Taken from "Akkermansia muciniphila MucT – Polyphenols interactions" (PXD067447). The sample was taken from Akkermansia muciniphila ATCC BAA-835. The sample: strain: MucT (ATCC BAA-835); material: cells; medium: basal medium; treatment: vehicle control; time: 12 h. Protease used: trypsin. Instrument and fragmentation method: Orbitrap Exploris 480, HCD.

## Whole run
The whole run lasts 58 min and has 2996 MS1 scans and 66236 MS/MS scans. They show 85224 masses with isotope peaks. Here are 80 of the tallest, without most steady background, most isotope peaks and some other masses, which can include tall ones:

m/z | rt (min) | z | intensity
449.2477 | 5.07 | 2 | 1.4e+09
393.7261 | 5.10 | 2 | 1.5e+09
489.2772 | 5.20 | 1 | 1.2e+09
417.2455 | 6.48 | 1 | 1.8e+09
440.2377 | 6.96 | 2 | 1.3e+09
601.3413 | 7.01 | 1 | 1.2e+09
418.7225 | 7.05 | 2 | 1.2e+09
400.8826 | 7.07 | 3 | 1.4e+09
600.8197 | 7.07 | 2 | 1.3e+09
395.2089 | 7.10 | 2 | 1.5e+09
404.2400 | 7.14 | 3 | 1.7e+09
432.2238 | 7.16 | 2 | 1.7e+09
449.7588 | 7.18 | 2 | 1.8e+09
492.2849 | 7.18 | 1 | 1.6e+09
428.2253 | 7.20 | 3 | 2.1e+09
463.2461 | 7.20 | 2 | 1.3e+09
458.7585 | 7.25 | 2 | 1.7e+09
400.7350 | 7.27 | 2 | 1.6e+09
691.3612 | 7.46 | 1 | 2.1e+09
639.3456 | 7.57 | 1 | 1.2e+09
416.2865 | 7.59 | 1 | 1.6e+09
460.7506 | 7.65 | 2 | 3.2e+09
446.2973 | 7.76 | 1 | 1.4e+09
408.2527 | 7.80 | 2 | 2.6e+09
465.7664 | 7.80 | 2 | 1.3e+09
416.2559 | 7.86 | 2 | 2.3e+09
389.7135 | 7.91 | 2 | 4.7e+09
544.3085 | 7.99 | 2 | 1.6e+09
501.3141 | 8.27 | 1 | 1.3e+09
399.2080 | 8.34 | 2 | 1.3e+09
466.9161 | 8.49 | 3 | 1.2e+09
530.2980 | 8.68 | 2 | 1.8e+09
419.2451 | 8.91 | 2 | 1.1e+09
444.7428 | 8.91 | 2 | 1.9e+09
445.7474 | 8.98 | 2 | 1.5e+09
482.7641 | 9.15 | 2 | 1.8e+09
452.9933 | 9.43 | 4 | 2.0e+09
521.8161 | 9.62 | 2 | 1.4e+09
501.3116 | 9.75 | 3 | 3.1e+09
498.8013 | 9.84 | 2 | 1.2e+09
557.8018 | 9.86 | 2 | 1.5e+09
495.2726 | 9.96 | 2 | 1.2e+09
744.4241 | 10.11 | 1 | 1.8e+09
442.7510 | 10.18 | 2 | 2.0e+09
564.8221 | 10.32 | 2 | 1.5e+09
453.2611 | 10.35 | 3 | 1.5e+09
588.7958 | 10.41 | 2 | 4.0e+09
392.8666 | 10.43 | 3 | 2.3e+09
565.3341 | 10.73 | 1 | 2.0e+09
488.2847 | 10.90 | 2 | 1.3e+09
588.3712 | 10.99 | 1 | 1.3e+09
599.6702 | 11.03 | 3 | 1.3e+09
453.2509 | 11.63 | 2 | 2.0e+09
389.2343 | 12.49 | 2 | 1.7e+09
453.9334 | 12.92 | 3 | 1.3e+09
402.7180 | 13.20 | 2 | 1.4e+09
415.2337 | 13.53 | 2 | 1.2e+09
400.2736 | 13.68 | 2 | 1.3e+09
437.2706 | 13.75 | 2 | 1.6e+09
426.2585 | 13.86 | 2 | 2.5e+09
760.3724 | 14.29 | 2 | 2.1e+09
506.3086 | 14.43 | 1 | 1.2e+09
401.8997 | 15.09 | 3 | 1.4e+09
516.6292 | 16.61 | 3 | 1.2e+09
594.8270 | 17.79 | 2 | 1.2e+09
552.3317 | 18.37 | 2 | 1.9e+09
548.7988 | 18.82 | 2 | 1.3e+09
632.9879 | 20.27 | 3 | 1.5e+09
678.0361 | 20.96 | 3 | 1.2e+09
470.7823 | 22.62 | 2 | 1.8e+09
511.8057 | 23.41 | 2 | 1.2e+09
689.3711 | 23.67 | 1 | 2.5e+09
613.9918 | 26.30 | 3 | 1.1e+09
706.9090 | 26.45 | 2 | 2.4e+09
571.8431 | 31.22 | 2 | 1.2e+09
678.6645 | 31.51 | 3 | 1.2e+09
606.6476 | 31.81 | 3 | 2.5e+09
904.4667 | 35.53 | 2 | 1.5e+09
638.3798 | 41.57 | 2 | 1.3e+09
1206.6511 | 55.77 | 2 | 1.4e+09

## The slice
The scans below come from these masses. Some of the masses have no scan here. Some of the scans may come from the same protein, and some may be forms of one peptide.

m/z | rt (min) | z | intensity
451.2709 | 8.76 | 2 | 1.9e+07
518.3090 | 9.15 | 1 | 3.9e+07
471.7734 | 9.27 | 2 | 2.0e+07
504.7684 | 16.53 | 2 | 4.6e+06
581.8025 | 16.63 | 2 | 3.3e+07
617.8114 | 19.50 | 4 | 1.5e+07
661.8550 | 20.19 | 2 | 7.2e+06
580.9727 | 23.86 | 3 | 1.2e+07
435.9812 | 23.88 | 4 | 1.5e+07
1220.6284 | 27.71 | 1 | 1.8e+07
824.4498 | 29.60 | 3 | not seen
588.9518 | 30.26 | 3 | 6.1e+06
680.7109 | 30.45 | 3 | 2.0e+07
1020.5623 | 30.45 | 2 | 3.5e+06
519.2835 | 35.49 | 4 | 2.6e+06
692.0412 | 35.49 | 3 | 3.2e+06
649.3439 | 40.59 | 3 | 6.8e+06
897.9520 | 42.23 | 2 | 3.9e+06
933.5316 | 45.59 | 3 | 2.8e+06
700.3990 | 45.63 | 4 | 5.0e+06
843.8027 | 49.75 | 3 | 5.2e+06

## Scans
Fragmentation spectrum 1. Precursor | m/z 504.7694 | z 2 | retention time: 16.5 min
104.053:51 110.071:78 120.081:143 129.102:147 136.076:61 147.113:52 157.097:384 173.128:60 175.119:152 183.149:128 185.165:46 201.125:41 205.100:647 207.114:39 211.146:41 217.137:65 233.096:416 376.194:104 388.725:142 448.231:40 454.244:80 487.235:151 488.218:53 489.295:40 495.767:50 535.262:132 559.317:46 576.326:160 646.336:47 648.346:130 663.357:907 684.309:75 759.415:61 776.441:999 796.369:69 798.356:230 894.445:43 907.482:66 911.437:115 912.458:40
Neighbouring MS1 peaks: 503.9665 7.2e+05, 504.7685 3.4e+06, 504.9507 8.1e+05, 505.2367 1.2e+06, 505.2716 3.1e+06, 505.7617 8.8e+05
Peak annotations: 147.113: y1 +K; 489.295: y3 +WR; 576.326: y4 +S; 663.357: y5 +S; 776.441: y6 +I; 388.725: y6++; 907.482: y7 +M; 454.244: y7++; 233.096: b2 +TM; 129.102: y1-H2O; 646.336: y5-NH3; 759.415: y6-NH3; 205.100: a2; 495.767: prec-H2O++; 173.128: IS-CO internal; 201.125: IS internal; 104.053: immonium M
Candidate peptides:
1) TMISSWRK (prob. 0.99)

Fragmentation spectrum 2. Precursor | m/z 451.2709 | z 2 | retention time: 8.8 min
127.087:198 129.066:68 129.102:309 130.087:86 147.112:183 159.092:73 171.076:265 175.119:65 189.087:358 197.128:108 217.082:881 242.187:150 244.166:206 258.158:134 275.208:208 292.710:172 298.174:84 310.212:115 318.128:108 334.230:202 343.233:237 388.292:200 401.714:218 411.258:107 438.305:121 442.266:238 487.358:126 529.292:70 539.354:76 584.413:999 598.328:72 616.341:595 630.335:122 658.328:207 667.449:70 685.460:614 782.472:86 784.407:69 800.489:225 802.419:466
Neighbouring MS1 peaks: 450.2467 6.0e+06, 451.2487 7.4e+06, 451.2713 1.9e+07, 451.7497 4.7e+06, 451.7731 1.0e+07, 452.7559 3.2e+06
Peak annotations: 147.112: y1 +K; 275.208: y2 +K; 388.292: y3 +L; 487.358: y4 +V; 584.413: y5 +P; 292.710: y5++; 685.460: y6 +T; 343.233: y6++; 800.489: y7 +D; 217.082: b2 +TD; 318.128: b3 +T; 129.102: y1-H2O; 130.087: y1-NH3; 667.449: y6-H2O; 334.230: y6-H2O++; 782.472: y7-H2O; 189.087: a2; 442.266: prec-H2O++; 197.128: PV internal; 242.187: LK internal; 298.174: TPV internal; 310.212: PVL internal; 411.258: TPVL internal; 438.305: PVLK internal
Candidate peptides:
1) TDTPVLKK (prob. 0.99)

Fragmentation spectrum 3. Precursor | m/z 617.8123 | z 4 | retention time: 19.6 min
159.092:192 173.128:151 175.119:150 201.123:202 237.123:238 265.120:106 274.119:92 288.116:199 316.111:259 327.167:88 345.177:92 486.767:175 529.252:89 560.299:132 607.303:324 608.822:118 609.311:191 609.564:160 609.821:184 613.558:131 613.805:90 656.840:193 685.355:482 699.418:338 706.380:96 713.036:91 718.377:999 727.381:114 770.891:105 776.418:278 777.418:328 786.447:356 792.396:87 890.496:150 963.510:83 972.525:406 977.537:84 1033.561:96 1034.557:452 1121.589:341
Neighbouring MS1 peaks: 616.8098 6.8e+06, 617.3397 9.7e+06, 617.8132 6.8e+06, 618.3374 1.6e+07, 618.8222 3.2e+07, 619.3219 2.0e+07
Peak annotations: none
Candidate peptides: no peptide assigned

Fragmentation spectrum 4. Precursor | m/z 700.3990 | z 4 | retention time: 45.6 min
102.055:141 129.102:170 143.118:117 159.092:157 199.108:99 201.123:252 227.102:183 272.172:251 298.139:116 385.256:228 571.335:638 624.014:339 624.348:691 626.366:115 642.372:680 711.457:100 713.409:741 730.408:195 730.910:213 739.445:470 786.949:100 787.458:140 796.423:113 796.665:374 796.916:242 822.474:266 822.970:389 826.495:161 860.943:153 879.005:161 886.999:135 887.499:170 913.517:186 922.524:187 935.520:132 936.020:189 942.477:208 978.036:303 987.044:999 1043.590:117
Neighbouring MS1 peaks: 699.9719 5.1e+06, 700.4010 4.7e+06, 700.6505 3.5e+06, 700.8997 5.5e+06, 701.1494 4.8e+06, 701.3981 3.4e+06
Peak annotations: 272.172: y2 +PR; 385.256: y3 +L; 571.335: y4 +W; 642.372: y5 +A; 713.409: y6 +A; 826.495: y7 +I; 626.366: b6; 739.445: b7 +I; 879.005: b18++; 922.524: b19++ +S; 987.044: b20++ +E; 1043.590: b21++ +I; 913.517: b19-H2O++; 978.036: b20-H2O++; 201.123: SL internal; 102.055: immonium E; 159.092: immonium W
Candidate peptides:
1) LREGLGIPVGIIHSSLGGSEIAAWLPR (prob. 0.45)
2) LREGLGIPVGIIHSSLGGSEIAAWIPR (prob. 0.45)
I/L variants: identical fragment masses.

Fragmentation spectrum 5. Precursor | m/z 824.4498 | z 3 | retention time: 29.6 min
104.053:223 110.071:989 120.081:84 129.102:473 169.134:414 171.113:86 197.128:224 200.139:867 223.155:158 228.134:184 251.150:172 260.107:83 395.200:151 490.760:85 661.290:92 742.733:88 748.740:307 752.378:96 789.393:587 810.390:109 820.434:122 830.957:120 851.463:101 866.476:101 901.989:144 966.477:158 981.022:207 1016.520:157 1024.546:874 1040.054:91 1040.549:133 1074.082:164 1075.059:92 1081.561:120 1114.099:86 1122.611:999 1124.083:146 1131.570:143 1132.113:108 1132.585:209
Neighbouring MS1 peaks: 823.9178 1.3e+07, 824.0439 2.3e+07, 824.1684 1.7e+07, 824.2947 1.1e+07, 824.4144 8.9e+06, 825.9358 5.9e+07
Peak annotations: 851.463: y8; 830.957: y15++; 866.476: y16++ +A; 901.989: y17++ +A; 981.022: y19++ +GT; 1024.546: y20++ +S; 1074.082: y21++ +V; 1122.611: y22++ +P; 748.740: y22+++; 228.134: b2 +NI; 129.102: y1-H2O; 1114.099: y22-NH3++; 200.139: a2; 169.134: PV-CO internal; 197.128: PV internal; 120.081: immonium F
Candidate peptides:
1) NIPVSGTAAPNREITVTFGNTALK (prob. 0.90)

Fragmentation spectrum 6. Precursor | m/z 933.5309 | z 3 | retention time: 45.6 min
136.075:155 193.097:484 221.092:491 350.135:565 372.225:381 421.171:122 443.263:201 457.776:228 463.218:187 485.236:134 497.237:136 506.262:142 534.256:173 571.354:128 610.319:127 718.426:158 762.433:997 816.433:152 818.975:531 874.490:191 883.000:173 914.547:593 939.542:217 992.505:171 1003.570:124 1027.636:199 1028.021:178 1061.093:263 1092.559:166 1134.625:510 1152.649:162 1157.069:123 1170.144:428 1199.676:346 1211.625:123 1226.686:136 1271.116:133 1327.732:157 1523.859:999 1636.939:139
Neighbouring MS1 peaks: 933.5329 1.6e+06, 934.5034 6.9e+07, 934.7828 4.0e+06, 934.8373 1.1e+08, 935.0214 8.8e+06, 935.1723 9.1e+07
Peak annotations: none
Candidate peptides:
1) LREGLGIPVGIIHSSLGGSEIAAWLPR (prob. 0.30)
2) LREGLGIPVGIIHSSLGGSEIAAWIPR (prob. 0.30)
I/L variants: identical fragment masses.
Probably co-isolated: GYELAFDQLQLPVQGDLPVFKAPAGK (3+, m/z 934.51): 221.092: b2; 350.135: b3; 372.225: y4; 443.263: y5; 463.218: b4; 534.256: b5; 571.354: y6; 718.426: y7; 914.547: y9; 1027.636: y10; 1199.676: y12; 1327.732: y13; 1523.859: y15; 1636.939: y16

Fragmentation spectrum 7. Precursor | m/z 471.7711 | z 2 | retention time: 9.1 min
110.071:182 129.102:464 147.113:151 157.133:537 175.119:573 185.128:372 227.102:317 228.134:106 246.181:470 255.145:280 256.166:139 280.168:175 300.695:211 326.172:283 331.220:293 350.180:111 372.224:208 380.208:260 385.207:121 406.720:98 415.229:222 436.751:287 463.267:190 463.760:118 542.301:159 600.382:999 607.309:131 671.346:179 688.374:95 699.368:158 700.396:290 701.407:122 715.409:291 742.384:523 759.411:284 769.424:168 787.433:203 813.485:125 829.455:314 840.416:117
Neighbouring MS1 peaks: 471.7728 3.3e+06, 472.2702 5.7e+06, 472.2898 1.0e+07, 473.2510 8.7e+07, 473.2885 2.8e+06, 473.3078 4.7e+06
Peak annotations: 175.119: y1 +R; 600.382: y5; 300.695: y5++; 715.409: y6 +D; 829.455: y7 +N; 415.229: y7++; 228.134: b2 +IN; 406.720: y7-NH3++
Candidate peptides:
1) INDPSKIR (prob. 0.95)
Probably co-isolated: ALAEVERR (2+, m/z 472.27): 185.128: b2; 256.166: b3; 331.220: y2; 385.207: b4; 688.374: y5; 759.411: y6; 769.424: b7

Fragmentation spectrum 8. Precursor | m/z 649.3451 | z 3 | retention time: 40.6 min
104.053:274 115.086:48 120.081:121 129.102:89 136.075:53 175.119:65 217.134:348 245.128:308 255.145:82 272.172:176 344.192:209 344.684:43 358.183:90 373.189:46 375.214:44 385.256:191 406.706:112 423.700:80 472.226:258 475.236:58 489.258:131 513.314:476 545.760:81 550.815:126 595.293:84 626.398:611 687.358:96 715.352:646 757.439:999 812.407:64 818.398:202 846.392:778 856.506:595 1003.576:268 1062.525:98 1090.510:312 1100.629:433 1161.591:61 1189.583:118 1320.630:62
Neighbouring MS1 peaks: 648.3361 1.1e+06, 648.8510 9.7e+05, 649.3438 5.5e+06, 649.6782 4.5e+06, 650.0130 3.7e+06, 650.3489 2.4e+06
Peak annotations: 175.119: y1 +R; 272.172: y2 +P; 385.256: y3 +L; 513.314: y4 +Q; 626.398: y5 +I; 757.439: y6 +M; 856.506: y7 +V; 1003.576: y8 +F; 1100.629: y9 +P; 550.815: y9++; 375.214: b3 +AFR; 489.258: b4 +N; 715.352: b6 +PE; 358.183: b6++; 846.392: b7 +M; 423.700: b7++; 472.226: b8++ +P; 1090.510: b9 +F; 545.760: b9++; 1189.583: b10 +V; 595.293: b10++; 1320.630: b11 +M; 255.145: y2-NH3; 687.358: a6; 818.398: a7; 1062.525: a9; 1161.591: a10; 217.134: PF-CO internal; 245.128: PF internal; 373.189: MIQ internal; 475.236: MPFV internal; 104.053: immonium M; 120.081: immonium F
Candidate peptides:
1) AFRNPEMPFVMIQLPR (prob. 0.99)

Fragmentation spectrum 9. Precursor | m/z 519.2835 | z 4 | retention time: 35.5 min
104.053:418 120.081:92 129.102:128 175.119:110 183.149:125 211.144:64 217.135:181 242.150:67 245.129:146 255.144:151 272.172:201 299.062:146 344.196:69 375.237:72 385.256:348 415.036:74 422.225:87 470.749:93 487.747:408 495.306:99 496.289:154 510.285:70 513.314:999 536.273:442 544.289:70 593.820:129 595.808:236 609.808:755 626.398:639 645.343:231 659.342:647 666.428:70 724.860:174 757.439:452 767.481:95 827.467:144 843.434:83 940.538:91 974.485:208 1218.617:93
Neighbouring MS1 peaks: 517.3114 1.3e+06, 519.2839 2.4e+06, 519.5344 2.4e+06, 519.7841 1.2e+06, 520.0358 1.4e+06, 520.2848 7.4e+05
Against scan 8, the neutral mass is about 128.09 Da heavier. Shared peaks include that scan's y1, y2, y3, y4, y5 and y6. Shifted by that mass, divided by the ion's charge: scan 8's b6++ to 422.225 (b7++ here), b7 to 974.485 (b8 here), b7++ to 487.747 (b8++ here), b8++ to 536.273 (b9++ here), b9 to 1218.617 (b10 here).
Peak annotations: 175.119: y1 +R; 272.172: y2 +P; 385.256: y3 +L; 513.314: y4 +Q; 626.398: y5 +I; 757.439: y6 +M; 422.225: b7++; 974.485: b8 +M; 487.747: b8++; 536.273: b9++ +P; 1218.617: b10 +F; 609.808: b10++; 659.342: b11++ +V; 724.860: b12++ +M; 255.144: y2-NH3; 495.306: y4-H2O; 496.289: y4-NH3; 183.149: LP-CO internal; 211.144: LP internal; 217.135: PF-CO internal; 242.150: IQ internal; 245.129: PF internal; 344.196: PFV internal; 104.053: immonium M; 120.081: immonium F
Candidate peptides:
1) KAFRNPEMPFVMIQLPR (prob. 0.99)

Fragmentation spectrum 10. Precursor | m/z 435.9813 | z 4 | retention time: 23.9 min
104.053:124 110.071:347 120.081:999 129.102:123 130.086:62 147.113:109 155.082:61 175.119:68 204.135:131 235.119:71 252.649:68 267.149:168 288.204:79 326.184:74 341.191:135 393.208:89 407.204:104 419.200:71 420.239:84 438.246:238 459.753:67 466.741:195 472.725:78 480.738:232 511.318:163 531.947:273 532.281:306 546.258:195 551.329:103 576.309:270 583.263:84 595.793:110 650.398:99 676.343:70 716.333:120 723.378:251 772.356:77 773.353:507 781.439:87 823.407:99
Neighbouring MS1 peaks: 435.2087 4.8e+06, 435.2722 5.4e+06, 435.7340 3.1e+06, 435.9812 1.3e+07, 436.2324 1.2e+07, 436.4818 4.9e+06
Peak annotations: 147.113: y1 +K; 204.135: y2 +G; 341.191: y3 +H; 438.246: y4 +P; 551.329: y5 +L; 650.398: y6 +V; 781.439: y7 +M; 459.753: y8++ +H; 531.947: y14+++; 419.200: b3 +FDR; 532.281: b4 +I; 823.407: b7 +FGS; 480.738: b8++ +H; 546.258: b9++ +M; 595.793: b10++ +V; 129.102: y1-H2O; 130.086: y1-NH3; 235.119: PH internal; 104.053: immonium M; 110.071: immonium H; 120.081: immonium F
Candidate peptides:
1) FDRIFGSHMVLPHGK (prob. 0.99)

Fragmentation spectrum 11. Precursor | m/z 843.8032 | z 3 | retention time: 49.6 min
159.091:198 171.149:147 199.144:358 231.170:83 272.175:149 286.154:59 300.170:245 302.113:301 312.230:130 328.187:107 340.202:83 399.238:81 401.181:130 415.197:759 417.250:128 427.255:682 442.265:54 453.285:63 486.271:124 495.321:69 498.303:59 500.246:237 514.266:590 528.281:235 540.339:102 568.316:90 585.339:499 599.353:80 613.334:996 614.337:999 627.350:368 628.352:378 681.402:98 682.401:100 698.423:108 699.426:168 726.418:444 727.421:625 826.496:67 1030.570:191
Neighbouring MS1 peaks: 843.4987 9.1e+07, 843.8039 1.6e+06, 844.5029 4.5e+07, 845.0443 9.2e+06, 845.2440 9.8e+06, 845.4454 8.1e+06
Peak annotations: 272.175: y2 +PR; 826.496: y7; 1030.570: y20++; 159.091: immonium W
Candidate peptides:
1) EGLGIPVGIIHSSLGGSEIAAWLPR (prob. 0.30)
2) EGLGIPVGIIHSSLGGSEIAAWIPR (prob. 0.30)
I/L variants: identical fragment masses.

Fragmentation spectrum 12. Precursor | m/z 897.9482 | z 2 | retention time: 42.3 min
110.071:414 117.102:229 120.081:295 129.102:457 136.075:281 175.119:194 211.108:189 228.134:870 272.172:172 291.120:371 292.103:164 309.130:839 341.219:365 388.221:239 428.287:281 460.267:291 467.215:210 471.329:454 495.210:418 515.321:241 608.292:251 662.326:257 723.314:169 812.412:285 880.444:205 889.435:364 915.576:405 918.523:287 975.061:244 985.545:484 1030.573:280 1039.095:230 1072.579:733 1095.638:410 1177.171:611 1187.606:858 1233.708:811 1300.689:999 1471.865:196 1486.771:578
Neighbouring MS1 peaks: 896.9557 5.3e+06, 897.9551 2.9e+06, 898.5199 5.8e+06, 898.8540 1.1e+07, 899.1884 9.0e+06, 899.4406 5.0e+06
Peak annotations: 175.119: y1 +R; 460.267: y3 +WV; 662.326: y5 +SD; 985.545: y8 +PLI; 1072.579: y9 +S; 1187.606: y10 +D; 1300.689: y11 +L; 1486.771: y12 +W; 812.412: y13++ +H; 309.130: b3 +GNH; 495.210: b4 +W; 608.292: b5 +L; 723.314: b6 +D; 291.120: b3-H2O; 292.103: b3-NH3; 467.215: a4; 889.435: prec-NH3++; 110.071: immonium H
Candidate peptides:
1) GNHWLDSPLISDWVR (prob. 0.99)

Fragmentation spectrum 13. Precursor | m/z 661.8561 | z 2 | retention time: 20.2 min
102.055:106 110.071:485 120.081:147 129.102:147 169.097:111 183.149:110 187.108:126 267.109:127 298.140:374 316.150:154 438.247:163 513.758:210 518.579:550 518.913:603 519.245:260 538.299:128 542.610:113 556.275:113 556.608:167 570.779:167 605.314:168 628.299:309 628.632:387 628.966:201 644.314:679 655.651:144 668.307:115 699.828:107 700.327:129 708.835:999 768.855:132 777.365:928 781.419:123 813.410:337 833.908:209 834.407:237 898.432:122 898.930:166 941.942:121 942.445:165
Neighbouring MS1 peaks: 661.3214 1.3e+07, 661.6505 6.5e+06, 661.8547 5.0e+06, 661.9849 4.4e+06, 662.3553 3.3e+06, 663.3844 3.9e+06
Peak annotations: 438.247: y4; 605.314: y11++; 129.102: y1-H2O; 187.108: y2-NH3; 110.071: immonium H; 120.081: immonium F
Candidate peptides:
1) IFGSHMVLPHGK (prob. 0.60)

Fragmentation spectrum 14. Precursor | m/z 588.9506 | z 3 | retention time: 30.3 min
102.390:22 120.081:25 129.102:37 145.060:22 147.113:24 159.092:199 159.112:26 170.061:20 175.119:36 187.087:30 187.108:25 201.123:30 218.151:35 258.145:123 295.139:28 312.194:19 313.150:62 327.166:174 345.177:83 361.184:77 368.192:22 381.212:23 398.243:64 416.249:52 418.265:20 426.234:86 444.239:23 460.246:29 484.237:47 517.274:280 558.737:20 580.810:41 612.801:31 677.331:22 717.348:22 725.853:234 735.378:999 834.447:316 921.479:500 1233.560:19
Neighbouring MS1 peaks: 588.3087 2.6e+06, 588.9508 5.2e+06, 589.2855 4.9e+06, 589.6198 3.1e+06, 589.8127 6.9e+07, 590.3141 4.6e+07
Peak annotations: 147.113: y1 +K; 218.151: y2 +A; 159.112: y3++ +V; 418.265: y4 +T; 612.801: y10++; 677.331: y11++ +E; 725.853: y12++ +P; 484.237: y12+++; 129.102: y1-H2O; 201.123: y2-NH3; 258.145: y5-H2O++; 717.348: y12-NH3++; 120.081: immonium F; 159.092: immonium W
Candidate peptides:
1) AGWPEFREMQDTVAK (prob. 0.99)

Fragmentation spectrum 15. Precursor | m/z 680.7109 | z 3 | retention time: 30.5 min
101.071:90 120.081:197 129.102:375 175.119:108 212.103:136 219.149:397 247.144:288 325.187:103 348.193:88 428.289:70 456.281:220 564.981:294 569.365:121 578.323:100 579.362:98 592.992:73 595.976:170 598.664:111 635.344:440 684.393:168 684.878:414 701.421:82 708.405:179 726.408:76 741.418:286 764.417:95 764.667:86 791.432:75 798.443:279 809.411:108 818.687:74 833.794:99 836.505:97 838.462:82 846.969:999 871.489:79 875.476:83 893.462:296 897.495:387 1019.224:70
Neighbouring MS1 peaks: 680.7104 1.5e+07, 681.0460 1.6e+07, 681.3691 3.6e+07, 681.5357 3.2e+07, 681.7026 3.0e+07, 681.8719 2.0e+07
Peak annotations: 175.119: y1 +R; 578.323: y10++; 635.344: y11++ +N; 684.878: y12++ +V; 741.418: y13++ +L; 798.443: y14++ +N; 846.969: y15++ +P; 564.981: y15+++; 897.495: y16++ +T; 598.664: y16+++; 247.144: b2 +FV; 348.193: b3 +T; 726.408: y6-NH3; 838.462: y15-NH3++; 219.149: a2; 212.103: PN internal; 325.187: PNL internal; 101.071: immonium Q; 120.081: immonium F
Candidate peptides:
1) FVTPNLVNGNQLPARPFR (prob. 0.90)

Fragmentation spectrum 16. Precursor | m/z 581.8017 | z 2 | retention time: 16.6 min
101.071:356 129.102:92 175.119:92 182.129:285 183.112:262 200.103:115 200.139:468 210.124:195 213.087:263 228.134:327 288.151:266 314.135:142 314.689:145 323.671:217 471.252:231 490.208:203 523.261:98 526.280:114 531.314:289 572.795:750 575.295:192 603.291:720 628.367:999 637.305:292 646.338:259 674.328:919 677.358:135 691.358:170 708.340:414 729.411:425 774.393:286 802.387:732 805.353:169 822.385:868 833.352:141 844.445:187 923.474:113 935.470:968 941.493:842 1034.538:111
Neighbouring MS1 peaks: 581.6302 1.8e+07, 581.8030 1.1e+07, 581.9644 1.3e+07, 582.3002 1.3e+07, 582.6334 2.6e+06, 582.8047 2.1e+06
Peak annotations: 175.119: y1 +R; 523.261: y4 +NSF; 637.305: y5 +N; 708.340: y6 +A; 822.385: y7 +N; 935.470: y8 +I; 1034.538: y9 +V; 228.134: b2 +QV; 805.353: y7-NH3; 210.124: b2-H2O; 101.071: a1; 200.139: a2; 572.795: prec-H2O++
Candidate peptides:
1) QVINANNSFR (prob. 0.99)
Probably co-isolated: MRDSIAQPDTPPSSIK (3+, m/z 581.63): 288.151: b2; 490.208: b4; 531.314: y5; 603.291: b5; 628.367: y6; 674.328: b6; 729.411: y7; 802.387: b7; 844.445: y8; 941.493: y9

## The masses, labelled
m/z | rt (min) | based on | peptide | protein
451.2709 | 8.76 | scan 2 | TDTPVLKK | Sialate O-acetylesterase domain-containing protein (B2UNI0)
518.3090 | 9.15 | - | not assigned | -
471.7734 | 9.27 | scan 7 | INDPSKIR | Sialate O-acetylesterase domain-containing protein (B2UNI0)
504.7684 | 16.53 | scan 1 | TMISSWRK | Sialate O-acetylesterase domain-containing protein (B2UNI0)
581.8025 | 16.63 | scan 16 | QVINANNSFR | Sialate O-acetylesterase domain-containing protein (B2UNI0)
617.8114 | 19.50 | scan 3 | not assigned | -
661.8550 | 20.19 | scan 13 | IFGSHMVLPHGK (uncertain) | Sialate O-acetylesterase domain-containing protein (B2UNI0), if the peptide is right
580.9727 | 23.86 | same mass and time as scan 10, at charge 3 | FDRIFGSHMVLPHGK | Sialate O-acetylesterase domain-containing protein (B2UNI0)
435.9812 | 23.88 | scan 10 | FDRIFGSHMVLPHGK | Sialate O-acetylesterase domain-containing protein (B2UNI0)
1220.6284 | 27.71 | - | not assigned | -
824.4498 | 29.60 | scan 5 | NIPVSGTAAPNREITVTFGNTALK | Sialate O-acetylesterase domain-containing protein (B2UNI0)
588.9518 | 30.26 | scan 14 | AGWPEFREMQDTVAK | Sialate O-acetylesterase domain-containing protein (B2UNI0)
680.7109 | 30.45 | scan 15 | FVTPNLVNGNQLPARPFR | Sialate O-acetylesterase domain-containing protein (B2UNI0)
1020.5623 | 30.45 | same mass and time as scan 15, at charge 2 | FVTPNLVNGNQLPARPFR | Sialate O-acetylesterase domain-containing protein (B2UNI0)
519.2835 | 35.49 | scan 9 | KAFRNPEMPFVMIQLPR | Sialate O-acetylesterase domain-containing protein (B2UNI0)
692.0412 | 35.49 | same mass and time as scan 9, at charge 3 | KAFRNPEMPFVMIQLPR | Sialate O-acetylesterase domain-containing protein (B2UNI0)
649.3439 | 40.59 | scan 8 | AFRNPEMPFVMIQLPR | Sialate O-acetylesterase domain-containing protein (B2UNI0)
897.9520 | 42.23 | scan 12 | GNHWLDSPLISDWVR | Sialate O-acetylesterase domain-containing protein (B2UNI0)
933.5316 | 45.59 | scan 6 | LREGLGIPVGIIHSSLGGSEIAAWLPR (only a guess) | Sialate O-acetylesterase domain-containing protein (B2UNI0), if the peptide is right
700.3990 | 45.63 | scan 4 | LREGLGIPVGIIHSSLGGSEIAAWLPR (I or L uncertain) | Sialate O-acetylesterase domain-containing protein (B2UNI0)
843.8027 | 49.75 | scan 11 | EGLGIPVGIIHSSLGGSEIAAWLPR (only a guess) | Sialate O-acetylesterase domain-containing protein (B2UNI0), if the peptide is right

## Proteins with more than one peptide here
- Scans 1, 2, 4, 5, 7, 8, 9, 10, 12, 14, 15 and 16: 12 peptides of Sialate O-acetylesterase domain-containing protein (Amuc_0454, B2UNI0). These scans cover residues 25-63, 194-230, 234-248, 312-358 and 487-512 of its 512 residues. Scans 6, 11 and 13 may belong here too.